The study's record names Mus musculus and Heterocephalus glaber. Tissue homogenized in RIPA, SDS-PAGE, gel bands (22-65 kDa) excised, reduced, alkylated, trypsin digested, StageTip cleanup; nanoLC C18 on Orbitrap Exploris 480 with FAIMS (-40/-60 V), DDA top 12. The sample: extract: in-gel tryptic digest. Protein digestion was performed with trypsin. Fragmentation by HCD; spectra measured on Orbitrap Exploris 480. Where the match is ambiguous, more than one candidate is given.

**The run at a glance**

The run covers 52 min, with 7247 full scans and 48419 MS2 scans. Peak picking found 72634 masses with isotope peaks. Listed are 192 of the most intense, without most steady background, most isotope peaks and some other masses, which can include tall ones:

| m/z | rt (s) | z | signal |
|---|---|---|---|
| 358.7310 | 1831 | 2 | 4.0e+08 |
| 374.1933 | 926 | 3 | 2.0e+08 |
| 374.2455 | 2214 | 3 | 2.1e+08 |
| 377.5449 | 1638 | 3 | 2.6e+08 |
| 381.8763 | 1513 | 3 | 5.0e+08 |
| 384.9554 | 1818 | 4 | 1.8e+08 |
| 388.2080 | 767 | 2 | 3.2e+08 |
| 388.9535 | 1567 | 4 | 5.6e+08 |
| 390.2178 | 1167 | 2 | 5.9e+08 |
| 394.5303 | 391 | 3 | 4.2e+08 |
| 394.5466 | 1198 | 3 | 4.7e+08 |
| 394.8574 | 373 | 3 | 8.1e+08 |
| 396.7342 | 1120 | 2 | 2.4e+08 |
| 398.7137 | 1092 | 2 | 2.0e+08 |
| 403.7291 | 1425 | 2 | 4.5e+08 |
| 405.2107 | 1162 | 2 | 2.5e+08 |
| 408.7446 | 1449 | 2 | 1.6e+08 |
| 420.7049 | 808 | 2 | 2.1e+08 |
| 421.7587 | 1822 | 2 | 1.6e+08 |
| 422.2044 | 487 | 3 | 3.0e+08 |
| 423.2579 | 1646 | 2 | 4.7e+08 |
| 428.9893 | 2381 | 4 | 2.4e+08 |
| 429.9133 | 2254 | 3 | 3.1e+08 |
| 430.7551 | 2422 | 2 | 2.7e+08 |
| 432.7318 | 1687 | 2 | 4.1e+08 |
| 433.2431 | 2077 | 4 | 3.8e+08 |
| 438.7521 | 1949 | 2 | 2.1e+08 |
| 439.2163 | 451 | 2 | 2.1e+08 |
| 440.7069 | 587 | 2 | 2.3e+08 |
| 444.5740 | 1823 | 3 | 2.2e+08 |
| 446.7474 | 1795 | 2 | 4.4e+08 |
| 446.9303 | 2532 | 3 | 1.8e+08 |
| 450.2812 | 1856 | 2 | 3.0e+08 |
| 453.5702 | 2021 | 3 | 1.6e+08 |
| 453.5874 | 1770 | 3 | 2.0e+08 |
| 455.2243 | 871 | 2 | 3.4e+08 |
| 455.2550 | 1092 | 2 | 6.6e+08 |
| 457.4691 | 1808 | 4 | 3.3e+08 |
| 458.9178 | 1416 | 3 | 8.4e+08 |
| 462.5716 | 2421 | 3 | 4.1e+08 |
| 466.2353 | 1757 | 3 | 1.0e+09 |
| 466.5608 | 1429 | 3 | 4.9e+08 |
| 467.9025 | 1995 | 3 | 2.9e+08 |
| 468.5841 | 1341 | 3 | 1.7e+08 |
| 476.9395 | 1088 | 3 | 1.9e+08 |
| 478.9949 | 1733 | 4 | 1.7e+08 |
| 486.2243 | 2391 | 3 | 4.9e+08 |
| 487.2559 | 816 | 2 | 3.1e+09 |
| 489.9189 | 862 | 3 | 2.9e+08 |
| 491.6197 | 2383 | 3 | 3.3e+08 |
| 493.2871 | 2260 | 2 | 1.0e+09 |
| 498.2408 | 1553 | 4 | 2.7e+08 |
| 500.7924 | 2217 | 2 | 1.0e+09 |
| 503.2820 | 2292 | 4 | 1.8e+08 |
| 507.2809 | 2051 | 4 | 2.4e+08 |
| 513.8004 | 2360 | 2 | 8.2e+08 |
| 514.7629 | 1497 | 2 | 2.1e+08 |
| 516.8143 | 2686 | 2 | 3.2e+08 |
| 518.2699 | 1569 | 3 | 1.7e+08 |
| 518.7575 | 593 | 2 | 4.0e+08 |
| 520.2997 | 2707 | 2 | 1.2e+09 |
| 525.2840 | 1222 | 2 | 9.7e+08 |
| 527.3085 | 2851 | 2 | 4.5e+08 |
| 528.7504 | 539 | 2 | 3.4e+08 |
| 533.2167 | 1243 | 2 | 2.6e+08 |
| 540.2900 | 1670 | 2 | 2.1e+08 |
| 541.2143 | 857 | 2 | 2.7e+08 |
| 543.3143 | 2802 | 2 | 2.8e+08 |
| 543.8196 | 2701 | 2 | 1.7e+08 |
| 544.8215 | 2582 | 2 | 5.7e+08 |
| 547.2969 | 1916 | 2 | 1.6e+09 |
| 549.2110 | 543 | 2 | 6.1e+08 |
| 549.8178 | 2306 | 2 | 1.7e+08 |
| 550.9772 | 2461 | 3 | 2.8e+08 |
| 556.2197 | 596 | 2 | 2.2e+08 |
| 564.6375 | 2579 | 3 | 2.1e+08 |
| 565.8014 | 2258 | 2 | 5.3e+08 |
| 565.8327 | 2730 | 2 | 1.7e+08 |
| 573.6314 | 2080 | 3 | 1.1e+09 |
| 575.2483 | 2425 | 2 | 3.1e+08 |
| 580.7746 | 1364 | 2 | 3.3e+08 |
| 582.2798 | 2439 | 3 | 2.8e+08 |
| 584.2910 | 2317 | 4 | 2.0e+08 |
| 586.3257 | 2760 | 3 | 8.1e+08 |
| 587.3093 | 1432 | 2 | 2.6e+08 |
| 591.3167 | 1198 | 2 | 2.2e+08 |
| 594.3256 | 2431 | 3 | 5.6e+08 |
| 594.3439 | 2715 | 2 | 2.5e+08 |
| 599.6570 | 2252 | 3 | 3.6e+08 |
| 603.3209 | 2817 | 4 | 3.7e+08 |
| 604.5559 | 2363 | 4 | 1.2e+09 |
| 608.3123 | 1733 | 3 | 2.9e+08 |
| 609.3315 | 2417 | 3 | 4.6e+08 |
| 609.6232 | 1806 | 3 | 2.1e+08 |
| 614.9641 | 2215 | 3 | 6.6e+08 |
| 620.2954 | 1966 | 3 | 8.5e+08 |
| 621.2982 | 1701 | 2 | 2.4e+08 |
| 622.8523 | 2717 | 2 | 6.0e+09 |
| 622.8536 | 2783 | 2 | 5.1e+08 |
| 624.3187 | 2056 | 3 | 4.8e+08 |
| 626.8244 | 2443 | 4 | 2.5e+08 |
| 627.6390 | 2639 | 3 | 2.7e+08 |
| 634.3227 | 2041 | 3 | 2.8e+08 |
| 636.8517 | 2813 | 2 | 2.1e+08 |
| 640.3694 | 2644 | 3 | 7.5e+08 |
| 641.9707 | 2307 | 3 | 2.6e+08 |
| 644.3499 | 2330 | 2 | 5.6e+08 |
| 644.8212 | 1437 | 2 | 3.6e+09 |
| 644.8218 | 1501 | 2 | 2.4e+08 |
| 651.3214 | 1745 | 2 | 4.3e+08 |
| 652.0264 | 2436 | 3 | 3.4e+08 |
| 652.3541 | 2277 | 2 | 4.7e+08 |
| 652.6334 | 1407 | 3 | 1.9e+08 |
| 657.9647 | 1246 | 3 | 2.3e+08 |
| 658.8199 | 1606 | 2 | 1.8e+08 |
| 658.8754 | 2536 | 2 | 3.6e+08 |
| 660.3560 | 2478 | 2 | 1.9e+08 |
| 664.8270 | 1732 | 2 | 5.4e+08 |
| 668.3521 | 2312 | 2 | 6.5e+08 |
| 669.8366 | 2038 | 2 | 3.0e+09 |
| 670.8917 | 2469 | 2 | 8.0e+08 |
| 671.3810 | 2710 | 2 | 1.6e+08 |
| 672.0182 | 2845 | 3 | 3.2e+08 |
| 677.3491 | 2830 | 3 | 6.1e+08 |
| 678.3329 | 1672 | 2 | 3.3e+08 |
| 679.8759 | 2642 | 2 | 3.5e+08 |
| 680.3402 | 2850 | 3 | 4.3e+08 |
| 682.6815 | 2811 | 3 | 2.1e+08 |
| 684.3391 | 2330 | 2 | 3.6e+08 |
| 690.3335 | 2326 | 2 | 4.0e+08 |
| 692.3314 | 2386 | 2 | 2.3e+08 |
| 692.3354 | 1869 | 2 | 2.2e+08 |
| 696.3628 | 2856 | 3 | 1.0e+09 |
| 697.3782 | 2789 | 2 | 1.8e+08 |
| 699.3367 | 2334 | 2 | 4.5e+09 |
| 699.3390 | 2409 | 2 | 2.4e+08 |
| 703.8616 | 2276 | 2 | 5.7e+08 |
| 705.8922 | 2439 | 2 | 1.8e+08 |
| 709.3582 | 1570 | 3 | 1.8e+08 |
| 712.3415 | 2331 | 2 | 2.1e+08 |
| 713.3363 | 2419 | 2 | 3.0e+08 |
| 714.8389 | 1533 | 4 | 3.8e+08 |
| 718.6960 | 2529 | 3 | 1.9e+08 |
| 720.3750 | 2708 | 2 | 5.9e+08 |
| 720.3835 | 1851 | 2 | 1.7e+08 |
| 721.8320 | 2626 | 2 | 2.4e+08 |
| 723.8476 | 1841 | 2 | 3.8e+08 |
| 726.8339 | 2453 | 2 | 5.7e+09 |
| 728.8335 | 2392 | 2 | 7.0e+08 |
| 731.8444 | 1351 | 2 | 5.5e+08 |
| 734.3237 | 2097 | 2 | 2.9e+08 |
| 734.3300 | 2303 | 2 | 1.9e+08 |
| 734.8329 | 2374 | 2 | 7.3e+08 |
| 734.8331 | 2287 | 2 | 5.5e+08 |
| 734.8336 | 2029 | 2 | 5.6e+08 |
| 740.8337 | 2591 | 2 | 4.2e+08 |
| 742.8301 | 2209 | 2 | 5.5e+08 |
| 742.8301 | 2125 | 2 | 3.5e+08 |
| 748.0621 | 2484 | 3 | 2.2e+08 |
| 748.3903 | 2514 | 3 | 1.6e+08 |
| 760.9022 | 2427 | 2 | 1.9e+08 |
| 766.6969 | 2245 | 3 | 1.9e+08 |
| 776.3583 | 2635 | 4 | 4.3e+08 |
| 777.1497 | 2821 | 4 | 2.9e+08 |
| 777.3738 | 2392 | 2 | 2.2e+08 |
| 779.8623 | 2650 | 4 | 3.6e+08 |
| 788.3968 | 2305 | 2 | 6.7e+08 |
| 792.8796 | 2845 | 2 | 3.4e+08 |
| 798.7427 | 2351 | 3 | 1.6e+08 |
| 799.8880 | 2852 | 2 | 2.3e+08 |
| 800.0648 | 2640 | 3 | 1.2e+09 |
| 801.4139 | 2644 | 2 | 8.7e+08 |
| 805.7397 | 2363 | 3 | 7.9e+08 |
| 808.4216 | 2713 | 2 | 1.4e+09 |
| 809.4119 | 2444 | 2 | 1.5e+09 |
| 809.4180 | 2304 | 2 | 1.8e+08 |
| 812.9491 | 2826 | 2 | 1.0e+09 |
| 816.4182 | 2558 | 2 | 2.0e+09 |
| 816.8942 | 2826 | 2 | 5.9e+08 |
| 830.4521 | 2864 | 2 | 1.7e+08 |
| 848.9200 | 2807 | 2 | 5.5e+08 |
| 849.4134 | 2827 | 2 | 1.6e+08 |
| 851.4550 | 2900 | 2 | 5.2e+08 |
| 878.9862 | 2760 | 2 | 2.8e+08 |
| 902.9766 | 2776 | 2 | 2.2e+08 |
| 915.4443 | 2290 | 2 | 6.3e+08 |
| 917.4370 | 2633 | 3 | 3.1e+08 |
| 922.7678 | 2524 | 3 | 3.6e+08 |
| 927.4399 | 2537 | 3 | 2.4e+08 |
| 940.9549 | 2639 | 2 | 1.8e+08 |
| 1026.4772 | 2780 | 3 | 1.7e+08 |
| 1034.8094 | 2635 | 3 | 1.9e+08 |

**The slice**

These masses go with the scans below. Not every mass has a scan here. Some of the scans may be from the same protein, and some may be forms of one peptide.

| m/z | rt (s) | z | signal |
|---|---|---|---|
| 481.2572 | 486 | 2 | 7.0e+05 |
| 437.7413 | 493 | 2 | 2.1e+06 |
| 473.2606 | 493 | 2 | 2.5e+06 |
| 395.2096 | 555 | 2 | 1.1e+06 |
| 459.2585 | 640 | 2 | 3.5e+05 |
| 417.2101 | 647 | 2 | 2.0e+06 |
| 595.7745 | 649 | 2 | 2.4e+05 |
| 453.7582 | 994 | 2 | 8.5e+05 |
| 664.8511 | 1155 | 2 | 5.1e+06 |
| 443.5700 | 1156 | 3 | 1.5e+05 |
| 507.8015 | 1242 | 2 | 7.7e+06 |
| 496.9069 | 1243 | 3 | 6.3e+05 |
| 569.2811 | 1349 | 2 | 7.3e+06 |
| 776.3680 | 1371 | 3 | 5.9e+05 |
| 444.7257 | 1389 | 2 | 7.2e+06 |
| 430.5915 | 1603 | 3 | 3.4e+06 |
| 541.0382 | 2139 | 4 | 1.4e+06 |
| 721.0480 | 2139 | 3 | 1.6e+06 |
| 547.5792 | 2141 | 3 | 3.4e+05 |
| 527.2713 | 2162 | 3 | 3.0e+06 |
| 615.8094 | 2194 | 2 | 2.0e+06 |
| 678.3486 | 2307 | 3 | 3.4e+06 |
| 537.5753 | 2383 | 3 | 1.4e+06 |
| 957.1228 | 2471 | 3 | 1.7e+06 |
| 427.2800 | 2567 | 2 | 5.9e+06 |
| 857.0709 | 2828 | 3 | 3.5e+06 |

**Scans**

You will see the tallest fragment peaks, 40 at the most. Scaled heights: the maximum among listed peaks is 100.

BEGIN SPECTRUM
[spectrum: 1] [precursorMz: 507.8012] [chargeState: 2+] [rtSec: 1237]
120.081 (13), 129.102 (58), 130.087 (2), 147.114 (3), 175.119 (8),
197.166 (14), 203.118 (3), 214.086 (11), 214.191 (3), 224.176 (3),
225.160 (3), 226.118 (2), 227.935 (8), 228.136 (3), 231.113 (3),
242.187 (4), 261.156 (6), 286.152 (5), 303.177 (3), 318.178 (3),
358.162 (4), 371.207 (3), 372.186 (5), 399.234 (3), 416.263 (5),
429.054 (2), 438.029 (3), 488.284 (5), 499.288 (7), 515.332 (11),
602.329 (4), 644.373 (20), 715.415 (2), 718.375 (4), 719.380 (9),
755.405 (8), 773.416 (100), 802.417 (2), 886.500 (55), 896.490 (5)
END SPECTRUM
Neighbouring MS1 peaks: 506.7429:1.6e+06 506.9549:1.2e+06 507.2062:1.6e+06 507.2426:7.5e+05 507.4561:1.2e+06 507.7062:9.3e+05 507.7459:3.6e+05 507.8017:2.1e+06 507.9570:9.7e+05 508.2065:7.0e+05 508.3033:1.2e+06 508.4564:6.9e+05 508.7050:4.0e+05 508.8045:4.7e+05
Peptide call: KIEEVIQR
Confidence in the match: 0.99
Ions assigned: 773.416 -> y6; 886.500 -> y7; 644.373 -> y5; 515.332 -> y4; 175.119 -> y1; 755.405 -> y6-H2O; 499.288 -> p-NH3(2+); 416.263 -> y3; 286.152 -> y2-NH3; 242.187 -> b2; 358.162 -> internal EEV; 303.177 -> y2; 214.191 -> a2; 224.176 -> b2-H2O; 225.160 -> b2-NH3; 399.234 -> y3-NH3

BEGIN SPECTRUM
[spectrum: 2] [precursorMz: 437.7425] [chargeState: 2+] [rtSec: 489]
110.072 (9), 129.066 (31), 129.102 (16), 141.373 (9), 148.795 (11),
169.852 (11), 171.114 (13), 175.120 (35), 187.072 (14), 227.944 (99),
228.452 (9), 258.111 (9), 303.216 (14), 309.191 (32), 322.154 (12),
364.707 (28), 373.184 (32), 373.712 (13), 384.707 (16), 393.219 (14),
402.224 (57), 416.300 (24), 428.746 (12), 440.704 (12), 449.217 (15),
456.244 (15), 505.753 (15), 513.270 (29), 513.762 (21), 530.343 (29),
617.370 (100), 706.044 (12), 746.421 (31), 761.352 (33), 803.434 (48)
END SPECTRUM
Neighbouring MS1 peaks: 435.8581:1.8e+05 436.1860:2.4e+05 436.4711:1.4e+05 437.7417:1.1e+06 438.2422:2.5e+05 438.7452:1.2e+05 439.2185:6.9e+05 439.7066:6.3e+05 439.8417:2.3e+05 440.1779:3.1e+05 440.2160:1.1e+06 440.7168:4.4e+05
Peptide call: AGESNLKR
Confidence in the match: 0.99
Ions assigned: 617.370 -> y5; 402.224 -> y7(2+); 803.434 -> y7; 175.120 -> y1; 309.191 -> y5(2+); 129.066 -> b2; 746.421 -> y6; 530.343 -> y4; 364.707 -> y6-H2O(2+); 416.300 -> y3; 187.072 -> internal GE; 393.219 -> y7-H2O(2+); 303.216 -> y2; 373.712 -> y6(2+); 258.111 -> b3

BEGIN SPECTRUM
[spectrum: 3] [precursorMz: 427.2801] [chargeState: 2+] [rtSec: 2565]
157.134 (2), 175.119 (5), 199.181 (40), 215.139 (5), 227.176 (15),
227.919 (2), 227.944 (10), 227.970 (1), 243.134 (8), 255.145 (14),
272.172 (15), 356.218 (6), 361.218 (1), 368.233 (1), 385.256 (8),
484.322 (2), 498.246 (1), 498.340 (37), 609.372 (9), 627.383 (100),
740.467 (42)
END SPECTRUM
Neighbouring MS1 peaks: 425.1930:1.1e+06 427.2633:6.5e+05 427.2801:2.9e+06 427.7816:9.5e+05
Peptide call: ILELIPR
Confidence in the match: 0.99
Ions assigned: 627.383 -> y5; 740.467 -> y6; 199.181 -> a2; 498.340 -> y4; 272.172 -> y2; 227.176 -> b2; 255.145 -> y2-NH3; 609.372 -> y5-H2O; 243.134 -> internal LE; 385.256 -> y3; 356.218 -> b3; 175.119 -> y1; 215.139 -> internal LE-CO; 368.233 -> y3-NH3

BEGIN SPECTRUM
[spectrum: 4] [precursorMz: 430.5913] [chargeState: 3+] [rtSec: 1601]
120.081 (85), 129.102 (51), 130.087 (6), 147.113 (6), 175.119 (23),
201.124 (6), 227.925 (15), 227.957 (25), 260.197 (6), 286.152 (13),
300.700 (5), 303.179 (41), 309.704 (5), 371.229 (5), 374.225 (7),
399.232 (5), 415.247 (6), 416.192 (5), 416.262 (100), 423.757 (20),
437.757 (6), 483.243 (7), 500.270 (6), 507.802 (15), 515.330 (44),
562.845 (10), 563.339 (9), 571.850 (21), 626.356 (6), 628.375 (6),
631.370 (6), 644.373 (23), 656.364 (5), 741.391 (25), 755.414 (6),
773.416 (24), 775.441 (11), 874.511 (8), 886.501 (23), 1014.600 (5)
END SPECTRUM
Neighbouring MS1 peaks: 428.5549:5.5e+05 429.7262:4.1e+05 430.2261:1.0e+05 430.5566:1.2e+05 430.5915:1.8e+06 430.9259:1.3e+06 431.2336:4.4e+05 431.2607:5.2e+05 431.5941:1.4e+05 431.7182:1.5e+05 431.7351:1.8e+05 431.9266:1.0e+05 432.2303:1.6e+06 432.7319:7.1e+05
Against scan 1, this peptide measures about 275.16 Da heavier. Recurring here: scan 1's y1, y2, y3, y4, y5, y6 and y7.
Peptide call: FKKIEEVIQR
Confidence in the match: 0.99
Ions assigned: 416.262 -> y3; 120.081 -> imm(F); 515.330 -> y4; 303.179 -> y2; 773.416 -> y6; 886.501 -> y7; 644.373 -> y5; 175.119 -> y1; 571.850 -> y9(2+); 507.802 -> y8(2+); 286.152 -> y2-NH3; 775.441 -> b6; 562.845 -> y9-H2O(2+); 563.339 -> y9-NH3(2+); 874.511 -> b7; 437.757 -> b7(2+); 500.270 -> internal KIEE; 399.232 -> y3-NH3; 1014.600 -> y8; 371.229 -> internal KIE

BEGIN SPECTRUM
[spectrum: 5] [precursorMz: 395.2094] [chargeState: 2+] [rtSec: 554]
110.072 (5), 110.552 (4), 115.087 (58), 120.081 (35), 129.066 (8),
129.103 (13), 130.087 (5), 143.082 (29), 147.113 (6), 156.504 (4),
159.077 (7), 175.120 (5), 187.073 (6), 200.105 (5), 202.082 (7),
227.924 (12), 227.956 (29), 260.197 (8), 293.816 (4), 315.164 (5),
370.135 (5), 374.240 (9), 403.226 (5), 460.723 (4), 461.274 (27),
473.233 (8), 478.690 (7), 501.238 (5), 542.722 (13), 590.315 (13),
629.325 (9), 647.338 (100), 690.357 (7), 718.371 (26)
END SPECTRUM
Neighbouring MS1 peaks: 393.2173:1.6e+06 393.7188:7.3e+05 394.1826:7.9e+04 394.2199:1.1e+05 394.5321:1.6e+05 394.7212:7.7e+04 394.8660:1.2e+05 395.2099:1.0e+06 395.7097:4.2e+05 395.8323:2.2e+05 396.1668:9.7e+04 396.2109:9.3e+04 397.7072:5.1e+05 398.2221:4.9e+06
Peptide call: AAGESNLK
Confidence in the match: 0.99
Ions assigned: 647.338 -> y6; 115.087 -> a2; 143.082 -> b2; 461.274 -> y4; 718.371 -> y7; 129.103 -> y1-H2O; 590.315 -> y5; 629.325 -> y6-H2O; 374.240 -> y3; 129.066 -> internal AG; 260.197 -> y2; 202.082 -> internal SN; 159.077 -> internal GE-CO; 147.113 -> y1; 187.073 -> internal GE; 130.087 -> y1-NH3; 200.105 -> b3; 315.164 -> y6-H2O(2+)

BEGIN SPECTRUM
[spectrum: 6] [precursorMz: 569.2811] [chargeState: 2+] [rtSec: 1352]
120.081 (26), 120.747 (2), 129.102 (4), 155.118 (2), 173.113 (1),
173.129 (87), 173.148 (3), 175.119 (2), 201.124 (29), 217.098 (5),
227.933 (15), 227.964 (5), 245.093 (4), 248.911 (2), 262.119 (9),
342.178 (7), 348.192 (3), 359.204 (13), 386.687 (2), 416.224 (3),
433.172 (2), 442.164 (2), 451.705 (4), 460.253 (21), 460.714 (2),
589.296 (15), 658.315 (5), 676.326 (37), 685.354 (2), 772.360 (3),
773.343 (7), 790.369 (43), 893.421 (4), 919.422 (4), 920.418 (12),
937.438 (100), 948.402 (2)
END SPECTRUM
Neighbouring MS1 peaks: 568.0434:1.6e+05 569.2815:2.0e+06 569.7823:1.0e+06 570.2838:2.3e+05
Peptide call: TVFNSETPSR
Confidence in the match: 0.99
Ions assigned: 937.438 -> y8; 173.129 -> a2; 790.369 -> y7; 676.326 -> y6; 201.124 -> b2; 120.081 -> imm(F); 460.253 -> y4; 589.296 -> y5; 359.204 -> y3; 920.418 -> y8-NH3; 262.119 -> internal FN; 342.178 -> y3-NH3; 773.343 -> y7-NH3; 658.315 -> y6-H2O; 919.422 -> y8-H2O; 772.360 -> y7-H2O; 348.192 -> b3; 386.687 -> y7-H2O(2+); 460.714 -> y8-NH3(2+); 175.119 -> y1

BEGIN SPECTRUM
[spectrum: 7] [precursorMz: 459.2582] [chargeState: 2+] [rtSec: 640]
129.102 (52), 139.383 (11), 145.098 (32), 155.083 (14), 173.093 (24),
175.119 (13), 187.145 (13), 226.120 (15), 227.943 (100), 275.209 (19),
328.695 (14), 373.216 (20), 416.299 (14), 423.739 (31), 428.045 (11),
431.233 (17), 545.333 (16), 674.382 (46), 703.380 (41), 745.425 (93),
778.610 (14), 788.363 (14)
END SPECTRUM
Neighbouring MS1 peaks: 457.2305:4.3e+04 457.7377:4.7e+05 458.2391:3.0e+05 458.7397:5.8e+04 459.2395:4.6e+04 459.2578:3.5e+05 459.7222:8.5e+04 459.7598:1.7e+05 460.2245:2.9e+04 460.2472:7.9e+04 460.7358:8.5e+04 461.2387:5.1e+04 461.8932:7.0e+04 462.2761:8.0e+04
Peptide call: ATAEELKR
Confidence in the match: 0.98
Ions assigned: 745.425 -> y6; 674.382 -> y5; 145.098 -> a2; 423.739 -> y7(2+); 173.093 -> b2; 373.216 -> y6(2+); 545.333 -> y4; 226.120 -> b3-H2O; 328.695 -> y5-H2O(2+); 155.083 -> b2-H2O; 416.299 -> y3; 175.119 -> y1

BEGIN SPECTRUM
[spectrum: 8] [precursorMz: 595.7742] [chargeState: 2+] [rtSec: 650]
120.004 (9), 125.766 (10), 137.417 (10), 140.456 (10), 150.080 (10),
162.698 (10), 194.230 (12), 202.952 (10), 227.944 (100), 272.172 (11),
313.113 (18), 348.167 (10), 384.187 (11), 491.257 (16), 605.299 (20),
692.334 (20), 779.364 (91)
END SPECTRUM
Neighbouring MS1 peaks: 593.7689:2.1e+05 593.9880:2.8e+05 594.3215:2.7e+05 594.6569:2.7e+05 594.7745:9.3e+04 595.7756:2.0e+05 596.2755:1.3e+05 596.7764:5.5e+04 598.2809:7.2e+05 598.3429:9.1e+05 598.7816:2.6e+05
Peptide call: (pyro)-QNSVSSNTSQR
Confidence in the match: 0.99
Ions assigned: 779.364 -> y7; 692.334 -> y6; 605.299 -> y5; 313.113 -> b3; 491.257 -> y4

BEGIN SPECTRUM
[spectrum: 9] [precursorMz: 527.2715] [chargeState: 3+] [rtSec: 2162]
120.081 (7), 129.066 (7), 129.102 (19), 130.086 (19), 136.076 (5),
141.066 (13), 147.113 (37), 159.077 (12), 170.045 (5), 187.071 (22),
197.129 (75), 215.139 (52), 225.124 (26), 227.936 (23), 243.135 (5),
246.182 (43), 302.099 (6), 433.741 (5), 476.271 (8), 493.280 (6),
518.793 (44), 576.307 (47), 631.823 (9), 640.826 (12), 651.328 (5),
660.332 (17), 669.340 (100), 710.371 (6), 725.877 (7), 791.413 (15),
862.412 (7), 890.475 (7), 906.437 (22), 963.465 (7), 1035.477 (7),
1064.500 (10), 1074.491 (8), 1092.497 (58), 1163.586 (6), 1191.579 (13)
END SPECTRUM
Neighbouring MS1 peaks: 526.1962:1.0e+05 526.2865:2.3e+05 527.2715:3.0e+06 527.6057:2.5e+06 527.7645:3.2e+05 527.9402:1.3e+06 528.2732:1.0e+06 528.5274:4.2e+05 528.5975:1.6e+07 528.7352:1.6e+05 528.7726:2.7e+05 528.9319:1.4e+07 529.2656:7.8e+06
Peptide call: ELGEDGLRAYTEVK
Confidence in the match: 0.99
Ions assigned: 669.340 -> y12(2+); 215.139 -> a2; 576.307 -> y10(2+); 518.793 -> y9(2+); 246.182 -> y2; 147.113 -> y1; 225.124 -> b2-H2O; 187.071 -> internal GE; 130.086 -> y1-NH3; 129.102 -> y1-H2O; 660.332 -> y12-H2O(2+); 159.077 -> internal GE-CO; 640.826 -> y11(2+); 631.823 -> y11-H2O(2+); 476.271 -> y4; 725.877 -> y13(2+); 302.099 -> internal GED; 710.371 -> y6; 433.741 -> y7(2+); 243.135 -> b2; 136.076 -> imm(Y)

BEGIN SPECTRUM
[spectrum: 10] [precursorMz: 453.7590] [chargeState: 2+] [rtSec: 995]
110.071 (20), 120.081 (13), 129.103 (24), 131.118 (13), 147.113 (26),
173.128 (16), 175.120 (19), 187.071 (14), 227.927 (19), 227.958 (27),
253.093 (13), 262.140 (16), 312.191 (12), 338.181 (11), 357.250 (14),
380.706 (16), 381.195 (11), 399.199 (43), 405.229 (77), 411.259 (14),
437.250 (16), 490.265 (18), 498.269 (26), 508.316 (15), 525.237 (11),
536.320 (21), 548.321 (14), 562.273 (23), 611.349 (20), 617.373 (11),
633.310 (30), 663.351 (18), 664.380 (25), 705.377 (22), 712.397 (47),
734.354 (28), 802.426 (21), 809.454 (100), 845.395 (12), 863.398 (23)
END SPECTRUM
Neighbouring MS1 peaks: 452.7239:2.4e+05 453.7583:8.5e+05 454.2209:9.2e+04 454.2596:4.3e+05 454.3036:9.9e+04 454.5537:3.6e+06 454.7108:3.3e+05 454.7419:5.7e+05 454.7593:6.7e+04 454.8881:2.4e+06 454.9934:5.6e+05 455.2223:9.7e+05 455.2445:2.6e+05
Peptide call: PPTIVHDK
Confidence in the match: 0.90
Ions assigned: 809.454 -> y7; 405.229 -> y7(2+); 712.397 -> y6; 399.199 -> y3; 498.269 -> y4; 147.113 -> y1; 129.103 -> y1-H2O; 611.349 -> y5; 110.071 -> imm(H); 663.351 -> internal PTIVHD; 262.140 -> y2; 380.706 -> b7(2+); 508.316 -> b5; 411.259 -> internal PTIV; 548.321 -> internal PTIVH; 253.093 -> internal HD; 312.191 -> internal PTI; 381.195 -> y3-H2O

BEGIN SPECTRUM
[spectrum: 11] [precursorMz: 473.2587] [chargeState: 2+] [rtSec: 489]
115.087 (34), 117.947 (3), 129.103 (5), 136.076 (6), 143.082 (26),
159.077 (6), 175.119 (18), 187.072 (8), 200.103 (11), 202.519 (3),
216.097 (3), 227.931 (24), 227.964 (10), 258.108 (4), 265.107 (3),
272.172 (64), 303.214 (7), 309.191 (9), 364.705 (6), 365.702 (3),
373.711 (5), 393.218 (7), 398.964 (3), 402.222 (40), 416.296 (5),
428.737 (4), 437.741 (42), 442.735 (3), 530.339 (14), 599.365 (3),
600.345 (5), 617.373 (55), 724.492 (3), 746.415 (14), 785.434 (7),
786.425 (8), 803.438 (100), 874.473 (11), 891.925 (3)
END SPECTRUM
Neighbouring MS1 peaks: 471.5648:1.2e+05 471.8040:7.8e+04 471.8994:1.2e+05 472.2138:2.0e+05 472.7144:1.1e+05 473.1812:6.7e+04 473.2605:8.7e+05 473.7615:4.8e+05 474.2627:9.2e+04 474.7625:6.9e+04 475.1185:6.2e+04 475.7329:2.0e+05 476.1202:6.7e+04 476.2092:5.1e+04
Compared with scan 2, this peptide measures about 71.03 Da heavier. The two peak together, so the shorter may have broken off the longer in the ion source. Shared peaks include scan 2's y3, y4, y5, y5(2+), y6, y6(2+), y7 and y7(2+). Shifted by that mass: scan 2's b2 to 200.103 (b3 here).
Peptide call: AAGESNLKR
Confidence in the match: 0.99
Ions assigned: 803.438 -> y7; 617.373 -> y5; 437.741 -> y8(2+); 402.222 -> y7(2+); 115.087 -> a2; 143.082 -> b2; 175.119 -> y1; 746.415 -> y6; 530.339 -> y4; 874.473 -> y8; 200.103 -> b3; 309.191 -> y5(2+); 187.072 -> internal GE; 303.214 -> y2; 393.218 -> y7-H2O(2+); 785.434 -> y7-H2O; 159.077 -> internal GE-CO; 364.705 -> y6-H2O(2+); 416.296 -> y3; 600.345 -> y5-NH3; 373.711 -> y6(2+); 428.737 -> y8-H2O(2+); 258.108 -> internal AGE; 599.365 -> y5-H2O

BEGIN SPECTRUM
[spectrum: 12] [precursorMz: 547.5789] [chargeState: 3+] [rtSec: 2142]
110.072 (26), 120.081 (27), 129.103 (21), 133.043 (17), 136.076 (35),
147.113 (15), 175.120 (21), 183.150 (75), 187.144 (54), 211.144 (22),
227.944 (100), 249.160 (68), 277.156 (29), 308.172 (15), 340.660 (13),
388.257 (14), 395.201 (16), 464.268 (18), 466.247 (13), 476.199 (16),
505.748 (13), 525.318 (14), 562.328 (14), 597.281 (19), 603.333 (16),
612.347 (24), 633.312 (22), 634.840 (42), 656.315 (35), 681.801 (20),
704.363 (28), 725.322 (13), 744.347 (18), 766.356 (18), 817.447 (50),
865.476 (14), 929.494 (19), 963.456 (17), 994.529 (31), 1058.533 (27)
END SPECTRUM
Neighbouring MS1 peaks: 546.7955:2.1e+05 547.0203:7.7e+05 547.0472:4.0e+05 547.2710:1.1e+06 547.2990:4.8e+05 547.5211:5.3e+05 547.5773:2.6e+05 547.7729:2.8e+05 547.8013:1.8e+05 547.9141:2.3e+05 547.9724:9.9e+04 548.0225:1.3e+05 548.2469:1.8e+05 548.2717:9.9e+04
Peptide call: TIPM(ox)DGEHFC(pam)FTR
Confidence in the match: 0.35
Other candidates: anything else [0.65]
Ions assigned: 187.144 -> a2; 120.081 -> imm(F); 110.072 -> imm(H); 175.120 -> y1; 597.281 -> y4; 744.347 -> y5; 476.199 -> y11(3+)

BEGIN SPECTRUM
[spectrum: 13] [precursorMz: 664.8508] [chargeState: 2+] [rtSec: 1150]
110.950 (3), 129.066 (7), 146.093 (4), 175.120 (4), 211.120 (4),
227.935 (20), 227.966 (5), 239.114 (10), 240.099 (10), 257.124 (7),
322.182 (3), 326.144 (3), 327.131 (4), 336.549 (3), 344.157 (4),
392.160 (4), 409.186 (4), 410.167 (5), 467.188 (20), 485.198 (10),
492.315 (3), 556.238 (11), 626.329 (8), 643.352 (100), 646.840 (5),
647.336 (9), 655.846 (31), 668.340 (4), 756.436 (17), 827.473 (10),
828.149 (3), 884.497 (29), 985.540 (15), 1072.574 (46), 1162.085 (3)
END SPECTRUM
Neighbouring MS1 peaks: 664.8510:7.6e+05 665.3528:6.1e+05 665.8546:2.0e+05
Peptide call: QQSTGAIPATQAR
Confidence in the match: 0.99
Ions assigned: 643.352 -> y6; 1072.574 -> y11; 655.846 -> p-H2O(2+); 884.497 -> y9; 756.436 -> y7; 985.540 -> y10; 556.238 -> b6-NH3; 485.198 -> b5-NH3; 240.099 -> b2-NH3; 239.114 -> b2-H2O; 827.473 -> y8; 626.329 -> y6-NH3; 257.124 -> b2; 129.066 -> internal GA; 327.131 -> b3-NH3; 668.340 -> b7-H2O; 175.120 -> y1; 344.157 -> b3; 322.182 -> y6(2+); 326.144 -> b3-H2O

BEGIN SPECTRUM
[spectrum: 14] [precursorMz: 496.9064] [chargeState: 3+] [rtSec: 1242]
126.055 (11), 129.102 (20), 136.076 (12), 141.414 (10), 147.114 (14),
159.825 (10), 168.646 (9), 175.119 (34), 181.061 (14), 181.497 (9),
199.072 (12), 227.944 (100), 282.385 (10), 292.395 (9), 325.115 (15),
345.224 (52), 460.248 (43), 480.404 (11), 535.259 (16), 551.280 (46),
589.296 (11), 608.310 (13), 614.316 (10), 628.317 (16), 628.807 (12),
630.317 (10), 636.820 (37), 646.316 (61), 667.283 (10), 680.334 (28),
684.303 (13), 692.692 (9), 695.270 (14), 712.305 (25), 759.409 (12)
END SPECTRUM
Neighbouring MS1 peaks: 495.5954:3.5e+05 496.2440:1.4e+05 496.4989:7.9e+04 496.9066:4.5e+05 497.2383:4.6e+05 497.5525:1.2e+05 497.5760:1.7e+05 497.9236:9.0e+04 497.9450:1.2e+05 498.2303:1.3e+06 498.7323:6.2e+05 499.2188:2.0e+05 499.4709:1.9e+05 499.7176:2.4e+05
Peptide call: ESGNGRELGEDGLR
Confidence in the match: 0.99
Ions assigned: 646.316 -> y6; 345.224 -> y3; 551.280 -> y10(2+); 460.248 -> y4; 636.820 -> y12(2+); 175.119 -> y1; 680.334 -> y13(2+); 712.305 -> b7-H2O; 608.310 -> y11(2+); 759.409 -> y7; 199.072 -> b2-H2O; 589.296 -> y5

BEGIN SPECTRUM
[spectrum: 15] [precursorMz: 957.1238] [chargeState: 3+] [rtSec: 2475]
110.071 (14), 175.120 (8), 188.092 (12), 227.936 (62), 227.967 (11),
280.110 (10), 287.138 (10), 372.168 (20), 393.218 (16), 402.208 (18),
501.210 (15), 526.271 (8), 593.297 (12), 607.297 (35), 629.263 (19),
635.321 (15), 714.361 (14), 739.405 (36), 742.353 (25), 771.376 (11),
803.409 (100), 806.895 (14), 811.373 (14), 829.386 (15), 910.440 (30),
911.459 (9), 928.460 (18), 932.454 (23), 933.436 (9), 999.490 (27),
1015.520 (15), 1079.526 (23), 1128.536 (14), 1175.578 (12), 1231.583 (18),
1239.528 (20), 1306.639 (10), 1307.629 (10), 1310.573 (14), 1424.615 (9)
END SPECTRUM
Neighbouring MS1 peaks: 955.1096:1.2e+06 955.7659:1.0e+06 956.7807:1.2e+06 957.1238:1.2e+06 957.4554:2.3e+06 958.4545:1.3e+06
Peptide call: unassigned

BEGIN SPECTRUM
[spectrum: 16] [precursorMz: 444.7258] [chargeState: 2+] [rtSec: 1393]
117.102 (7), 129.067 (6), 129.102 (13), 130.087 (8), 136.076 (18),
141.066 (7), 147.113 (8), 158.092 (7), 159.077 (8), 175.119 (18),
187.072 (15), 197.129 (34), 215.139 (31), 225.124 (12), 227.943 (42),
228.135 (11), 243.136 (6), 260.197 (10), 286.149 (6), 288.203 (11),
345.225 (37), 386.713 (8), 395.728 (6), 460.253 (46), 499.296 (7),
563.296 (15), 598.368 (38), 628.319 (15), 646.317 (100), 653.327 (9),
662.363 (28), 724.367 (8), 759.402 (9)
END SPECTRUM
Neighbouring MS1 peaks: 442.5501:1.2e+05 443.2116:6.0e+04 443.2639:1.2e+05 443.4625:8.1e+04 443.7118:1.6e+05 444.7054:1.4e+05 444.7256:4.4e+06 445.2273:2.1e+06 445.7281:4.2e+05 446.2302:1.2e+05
Compared with scan 14, this peptide measures about 600.26 Da lighter. The peaks in common include that scan's y1, y3, y4, y6 and y7.
Peptide call: ELGEDGLR
Confidence in the match: 0.99
Ions assigned: 646.317 -> y6; 460.253 -> y4; 345.225 -> y3; 215.139 -> a2; 175.119 -> y1; 187.072 -> internal GE; 225.124 -> b2-H2O; 288.203 -> y2; 759.402 -> y7; 159.077 -> internal GE-CO; 158.092 -> y1-NH3; 286.149 -> y5-H2O(2+); 243.136 -> b2

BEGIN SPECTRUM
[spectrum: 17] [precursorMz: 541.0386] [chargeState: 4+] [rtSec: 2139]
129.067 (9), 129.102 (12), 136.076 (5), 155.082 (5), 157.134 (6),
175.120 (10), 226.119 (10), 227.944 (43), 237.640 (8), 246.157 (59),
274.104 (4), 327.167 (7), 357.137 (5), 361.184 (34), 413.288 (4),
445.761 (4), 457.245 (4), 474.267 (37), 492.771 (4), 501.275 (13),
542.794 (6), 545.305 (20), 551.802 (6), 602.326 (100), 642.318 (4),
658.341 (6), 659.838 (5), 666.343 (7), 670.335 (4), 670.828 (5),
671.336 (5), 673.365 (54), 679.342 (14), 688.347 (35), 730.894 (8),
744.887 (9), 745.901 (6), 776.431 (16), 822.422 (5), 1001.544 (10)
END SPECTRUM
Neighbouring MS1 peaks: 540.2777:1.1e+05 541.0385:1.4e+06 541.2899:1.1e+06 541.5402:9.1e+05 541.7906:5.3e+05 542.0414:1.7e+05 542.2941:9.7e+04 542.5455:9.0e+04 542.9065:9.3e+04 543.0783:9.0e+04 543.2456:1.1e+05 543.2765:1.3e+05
Peptide call: KGVKYEAPQTTDGLAGALDAR
Confidence in the match: 0.99
Ions assigned: 602.326 -> y6; 246.157 -> y2; 673.365 -> y7; 474.267 -> y4; 688.347 -> b13(2+); 361.184 -> y3; 545.305 -> y5; 776.431 -> b7; 679.342 -> b13-H2O(2+); 501.275 -> b9(2+); 175.120 -> y1; 226.119 -> internal PQ; 1001.544 -> b9; 744.887 -> b14(2+); 129.067 -> internal AG; 237.640 -> y4(2+); 327.167 -> internal PQT; 542.794 -> b10-H2O(2+); 551.802 -> b10(2+); 659.838 -> b12(2+); 136.076 -> imm(Y); 274.104 -> internal TDG; 457.245 -> y4-NH3; 413.288 -> b4

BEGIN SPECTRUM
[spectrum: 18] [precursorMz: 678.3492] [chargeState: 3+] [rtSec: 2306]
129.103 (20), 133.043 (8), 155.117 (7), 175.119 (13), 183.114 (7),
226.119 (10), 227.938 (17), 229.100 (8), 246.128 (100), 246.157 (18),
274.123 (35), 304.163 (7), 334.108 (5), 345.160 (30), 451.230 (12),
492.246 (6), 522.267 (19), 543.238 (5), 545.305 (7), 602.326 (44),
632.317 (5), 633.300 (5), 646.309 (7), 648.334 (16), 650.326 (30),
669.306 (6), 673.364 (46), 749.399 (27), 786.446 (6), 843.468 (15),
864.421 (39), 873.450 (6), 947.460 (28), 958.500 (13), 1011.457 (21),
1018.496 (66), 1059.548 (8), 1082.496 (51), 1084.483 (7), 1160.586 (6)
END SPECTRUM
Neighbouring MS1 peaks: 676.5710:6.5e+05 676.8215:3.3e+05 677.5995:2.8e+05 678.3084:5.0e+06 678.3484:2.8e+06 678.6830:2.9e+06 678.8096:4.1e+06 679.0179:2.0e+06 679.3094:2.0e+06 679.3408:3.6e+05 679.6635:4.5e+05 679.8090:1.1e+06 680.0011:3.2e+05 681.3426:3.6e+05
Compared with scan 17, the neutral mass is about 128.10 Da lighter. The peaks in common include scan 17's y1, y2, y5, y6 and y7. Shifted by that mass: that scan's b7 to 648.334 (b6 here), b9 to 873.450 (b8 here).
Peptide call: GVKYEAPQTTDGLAGALDAR
Confidence in the match: 0.99
Ions assigned: 673.364 -> y7; 602.326 -> y6; 129.103 -> a2; 246.157 -> y2; 648.334 -> b6; 843.468 -> y9; 958.500 -> y10; 175.119 -> y1; 1059.548 -> y11; 545.305 -> y5; 492.246 -> internal KYEA; 1160.586 -> y12; 873.450 -> b8; 786.446 -> y8; 543.238 -> internal PQTTD
Likely interfering peptide: C(cam)LAM(ox)DVQAFER/2 at m/z 678.31, with 274.123 -> b2; 304.163 -> y2; 345.160 -> b3; 451.230 -> y3; 522.267 -> y4; 650.326 -> y5; 749.399 -> y6; 864.421 -> y7; 1011.457 -> y8; 1082.496 -> y9

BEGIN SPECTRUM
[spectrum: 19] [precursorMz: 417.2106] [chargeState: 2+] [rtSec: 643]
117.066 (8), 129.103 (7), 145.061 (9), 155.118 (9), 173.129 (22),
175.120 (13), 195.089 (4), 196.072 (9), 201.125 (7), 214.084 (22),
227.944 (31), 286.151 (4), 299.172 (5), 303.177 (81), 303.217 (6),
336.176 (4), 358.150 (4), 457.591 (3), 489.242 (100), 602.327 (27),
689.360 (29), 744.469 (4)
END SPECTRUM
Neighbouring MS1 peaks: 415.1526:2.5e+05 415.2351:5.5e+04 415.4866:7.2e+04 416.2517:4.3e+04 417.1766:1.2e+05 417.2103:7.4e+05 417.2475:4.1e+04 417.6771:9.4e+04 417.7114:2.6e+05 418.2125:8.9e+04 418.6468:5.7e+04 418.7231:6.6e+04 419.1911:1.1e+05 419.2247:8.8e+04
Peptide call: GSSLADQR
Confidence in the match: 0.99
Ions assigned: 489.242 -> y4; 303.177 -> y2; 689.360 -> y6; 602.327 -> y5; 173.129 -> internal SL-CO; 214.084 -> b3-H2O; 175.120 -> y1; 145.061 -> b2; 117.066 -> a2; 201.125 -> internal SL; 286.151 -> y2-NH3; 336.176 -> y6-H2O(2+)

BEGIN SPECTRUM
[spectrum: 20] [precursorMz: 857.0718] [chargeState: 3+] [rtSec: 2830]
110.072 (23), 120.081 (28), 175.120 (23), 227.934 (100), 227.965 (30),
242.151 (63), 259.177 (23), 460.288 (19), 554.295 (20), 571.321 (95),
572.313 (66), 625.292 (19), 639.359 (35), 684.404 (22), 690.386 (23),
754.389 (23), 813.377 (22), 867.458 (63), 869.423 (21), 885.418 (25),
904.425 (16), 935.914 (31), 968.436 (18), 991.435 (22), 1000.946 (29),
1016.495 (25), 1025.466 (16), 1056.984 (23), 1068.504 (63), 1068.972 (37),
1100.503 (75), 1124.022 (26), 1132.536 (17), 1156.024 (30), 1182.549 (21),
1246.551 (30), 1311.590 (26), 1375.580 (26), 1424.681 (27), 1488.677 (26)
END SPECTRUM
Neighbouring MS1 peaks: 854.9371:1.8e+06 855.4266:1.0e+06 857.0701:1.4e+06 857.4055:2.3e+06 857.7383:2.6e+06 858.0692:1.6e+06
Peptide call: AGLQSLETSGHLEDDFDM(ox)FALTR
Confidence in the match: 0.99
Ions assigned: 1100.503 -> y19(2+); 1068.504 -> y19-CH4SO(2+); 242.151 -> b3; 935.914 -> y16(2+); 1156.024 -> y20-NH3(2+); 1246.551 -> y10; 120.081 -> imm(F); 1424.681 -> y12-CH4SO; 1488.677 -> y12; 1375.580 -> y11; 1311.590 -> y11-CH4SO; 1016.495 -> y8; 754.389 -> y6; 110.072 -> imm(H); 175.120 -> y1; 1056.984 -> y18(2+); 813.377 -> y13(2+); 991.435 -> y17-H2O(2+); 869.423 -> y7; 1182.549 -> y10-CH4SO; 460.288 -> y4

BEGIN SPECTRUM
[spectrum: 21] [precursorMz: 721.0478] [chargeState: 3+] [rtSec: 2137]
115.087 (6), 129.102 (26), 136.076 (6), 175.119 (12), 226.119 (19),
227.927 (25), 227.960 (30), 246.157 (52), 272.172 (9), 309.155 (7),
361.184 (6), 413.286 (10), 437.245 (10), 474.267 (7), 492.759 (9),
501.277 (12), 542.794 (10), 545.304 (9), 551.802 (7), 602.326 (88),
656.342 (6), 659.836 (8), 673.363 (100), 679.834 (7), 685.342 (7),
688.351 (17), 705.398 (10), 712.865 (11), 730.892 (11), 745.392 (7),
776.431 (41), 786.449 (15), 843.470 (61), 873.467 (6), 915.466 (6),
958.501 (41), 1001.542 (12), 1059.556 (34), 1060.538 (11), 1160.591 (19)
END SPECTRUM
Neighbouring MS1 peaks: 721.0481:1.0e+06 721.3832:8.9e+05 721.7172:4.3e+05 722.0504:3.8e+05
The same neutral mass as scan 17, in a different charge state and at about the same time. Shared peaks include scan 17's b13(2+), y1, y2, y3, y4, y5, y6 and y7.
Peptide call: KGVKYEAPQTTDGLAGALDAR
Confidence in the match: 0.99
Ions assigned: 673.363 -> y7; 602.326 -> y6; 843.470 -> y9; 246.157 -> y2; 958.501 -> y10; 776.431 -> b7; 1059.556 -> y11; 1160.591 -> y12; 226.119 -> internal PQ; 688.351 -> b13(2+); 786.449 -> y8; 1001.542 -> b9; 501.277 -> b9(2+); 175.119 -> y1; 542.794 -> b10-H2O(2+); 413.286 -> b4; 705.398 -> b6; 437.245 -> b8(2+); 492.759 -> b9-NH3(2+); 545.304 -> y5; 659.836 -> b12(2+); 679.834 -> b13-NH3(2+); 551.802 -> b10(2+); 474.267 -> y4; 361.184 -> y3; 656.342 -> y7-NH3; 136.076 -> imm(Y)

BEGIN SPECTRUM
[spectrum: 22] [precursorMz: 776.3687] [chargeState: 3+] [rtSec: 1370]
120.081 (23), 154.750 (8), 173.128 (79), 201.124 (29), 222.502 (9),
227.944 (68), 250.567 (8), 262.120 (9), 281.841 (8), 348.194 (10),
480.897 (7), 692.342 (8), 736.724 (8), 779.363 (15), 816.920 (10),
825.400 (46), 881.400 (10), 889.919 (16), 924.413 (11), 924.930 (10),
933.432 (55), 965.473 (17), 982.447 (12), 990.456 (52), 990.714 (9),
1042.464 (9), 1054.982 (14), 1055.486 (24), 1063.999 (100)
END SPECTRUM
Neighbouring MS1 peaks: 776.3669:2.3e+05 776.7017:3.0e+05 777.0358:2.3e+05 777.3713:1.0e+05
Peptide call: TVFNSETPSRQN(deam)SVSSNTSQR
Confidence in the match: 0.60
Other candidates: TVFNSETPSRQ(deam)NSVSSNTSQR [0.30]; anything else [0.10]
Ions assigned (best match): 1063.999 -> y19(2+); 173.128 -> a2; 933.432 -> y17(2+); 990.456 -> y18(2+); 825.400 -> y15(2+); 201.124 -> b2; 1055.486 -> y19-NH3(2+); 120.081 -> imm(F); 965.473 -> y9; 889.919 -> y16(2+); 779.363 -> b7; 1054.982 -> y19-H2O(2+); 924.413 -> y17-H2O(2+); 924.930 -> y17-NH3(2+); 348.194 -> b3; 881.400 -> y16-NH3(2+); 262.120 -> internal FN; 692.342 -> y6

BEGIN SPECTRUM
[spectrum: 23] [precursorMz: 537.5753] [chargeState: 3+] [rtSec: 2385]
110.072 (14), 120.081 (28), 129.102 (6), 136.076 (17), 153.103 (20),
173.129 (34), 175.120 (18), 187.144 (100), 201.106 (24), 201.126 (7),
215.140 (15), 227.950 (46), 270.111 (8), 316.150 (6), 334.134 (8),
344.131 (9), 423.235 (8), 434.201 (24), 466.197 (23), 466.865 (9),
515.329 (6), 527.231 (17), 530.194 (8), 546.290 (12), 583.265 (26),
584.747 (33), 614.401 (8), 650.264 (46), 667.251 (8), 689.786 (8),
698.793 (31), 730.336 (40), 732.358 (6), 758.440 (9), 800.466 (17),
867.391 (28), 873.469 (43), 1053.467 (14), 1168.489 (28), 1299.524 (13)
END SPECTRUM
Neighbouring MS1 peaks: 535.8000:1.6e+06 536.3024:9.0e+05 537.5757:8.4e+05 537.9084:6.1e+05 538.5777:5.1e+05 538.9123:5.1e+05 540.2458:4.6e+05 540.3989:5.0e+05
Peptide call: TIPMDGEHFC(cam)FTR
Confidence in the match: 0.99
Ions assigned: 187.144 -> a2; 650.264 -> y10(2+); 730.336 -> y5; 584.747 -> y9(2+); 698.793 -> y11(2+); 867.391 -> y6; 120.081 -> imm(F); 1168.489 -> y9; 583.265 -> y4; 434.201 -> y6(2+); 466.197 -> y11(3+); 175.120 -> y1; 527.231 -> y8(2+); 215.140 -> b2; 110.072 -> imm(H); 1053.467 -> y8; 1299.524 -> y10; 344.131 -> internal PMD; 530.194 -> internal PMDGE; 667.251 -> internal PMDGEH; 423.235 -> y3; 689.786 -> y11-H2O(2+)

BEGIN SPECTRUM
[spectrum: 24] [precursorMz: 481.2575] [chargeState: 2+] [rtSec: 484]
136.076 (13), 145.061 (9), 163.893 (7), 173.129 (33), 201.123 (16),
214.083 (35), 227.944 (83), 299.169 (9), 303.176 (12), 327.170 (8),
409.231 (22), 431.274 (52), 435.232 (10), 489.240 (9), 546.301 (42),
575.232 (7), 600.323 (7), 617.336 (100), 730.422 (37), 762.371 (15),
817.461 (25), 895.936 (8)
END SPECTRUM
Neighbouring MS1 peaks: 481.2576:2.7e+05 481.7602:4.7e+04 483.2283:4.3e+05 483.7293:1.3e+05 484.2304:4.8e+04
Against scan 19, the neutral mass is about 128.09 Da heavier. Shared peaks include that scan's b2. Shifted by that mass: that scan's y2 to 431.274 (y3 here), y4 to 617.336 (y5 here), y5 to 730.422 (y6 here), y6 to 817.461 (y7 here).
Peptide call: GSSLADQRK
Confidence in the match: 0.99
Ions assigned: 617.336 -> y5; 431.274 -> y3; 546.301 -> y4; 730.422 -> y6; 214.083 -> b3-H2O; 173.129 -> internal SL-CO; 817.461 -> y7; 409.231 -> y7(2+); 201.123 -> internal SL; 145.061 -> b2; 327.170 -> b4-H2O

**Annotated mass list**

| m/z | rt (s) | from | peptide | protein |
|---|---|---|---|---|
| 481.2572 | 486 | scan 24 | GSSLADQRK | Tom1 |
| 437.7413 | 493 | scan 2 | AGESNLKR | Aldh1b1 |
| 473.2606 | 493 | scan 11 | AAGESNLKR | Aldh1b1 |
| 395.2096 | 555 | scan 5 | AAGESNLK | Aldh1b1 |
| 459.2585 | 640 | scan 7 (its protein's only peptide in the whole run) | ATAEELKR | Rassf8 (rests on one peptide) |
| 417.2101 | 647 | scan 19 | GSSLADQR | Tom1 |
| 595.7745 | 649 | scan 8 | (pyro)-QNSVSSNTSQR | Tom1 |
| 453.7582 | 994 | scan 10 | PPTIVHDK | Tom1 |
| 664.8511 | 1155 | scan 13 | QQSTGAIPATQAR | Tom1 |
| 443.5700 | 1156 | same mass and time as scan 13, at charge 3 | QQSTGAIPATQAR | Tom1 |
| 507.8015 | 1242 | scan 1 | KIEEVIQR | Aldh1b1 |
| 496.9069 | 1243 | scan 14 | ESGNGRELGEDGLR | Aldh1b1 |
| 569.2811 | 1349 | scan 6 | TVFNSETPSR | Tom1 |
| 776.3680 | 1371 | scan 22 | TVFNSETPSRQN(deam)SVSSNTSQR (site uncertain) | Tom1 |
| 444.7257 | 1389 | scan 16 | ELGEDGLR | Aldh1b1 |
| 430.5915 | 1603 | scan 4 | FKKIEEVIQR | Aldh1b1 |
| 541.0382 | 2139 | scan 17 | KGVKYEAPQTTDGLAGALDAR | Tom1 |
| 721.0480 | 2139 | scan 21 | KGVKYEAPQTTDGLAGALDAR | Tom1 |
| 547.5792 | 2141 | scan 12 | TIPM(ox)DGEHFC(pam)FTR (only a guess) | Aldh1b1, if the peptide is right |
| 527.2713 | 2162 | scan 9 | ELGEDGLRAYTEVK | Aldh1b1 |
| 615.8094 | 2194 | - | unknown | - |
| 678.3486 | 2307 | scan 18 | GVKYEAPQTTDGLAGALDAR | Tom1 |
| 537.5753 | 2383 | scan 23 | TIPMDGEHFC(cam)FTR | Aldh1b1 |
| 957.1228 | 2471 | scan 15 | unknown | - |
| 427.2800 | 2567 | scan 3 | ILELIPR | Tom1 (or a close relative) |
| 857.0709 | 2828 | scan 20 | AGLQSLETSGHLEDDFDM(ox)FALTR | Tom1 |

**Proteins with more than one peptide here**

- Scans 1, 2, 4, 5, 9, 11, 14, 16 and 23: 9 peptides of Aldehyde dehydrogenase X, mitochondrial (Aldh1b1, Q9CZS1, Mus musculus). These scans cover residues 162-174, 275-283, 429-438 and 489-508 of its 519 residues. Scan 12 may belong here too.
- Scans 3, 6, 8, 10, 13, 17, 18, 19, 20, 21, 22 and 24: 11 peptides of Target of Myb1 membrane trafficking protein (Tom1, O88746, Mus musculus). These scans cover residues 109-116, 168-188, 268-274 and 351-415 of its 492 residues. 1 of the peptides could also come from a close relative.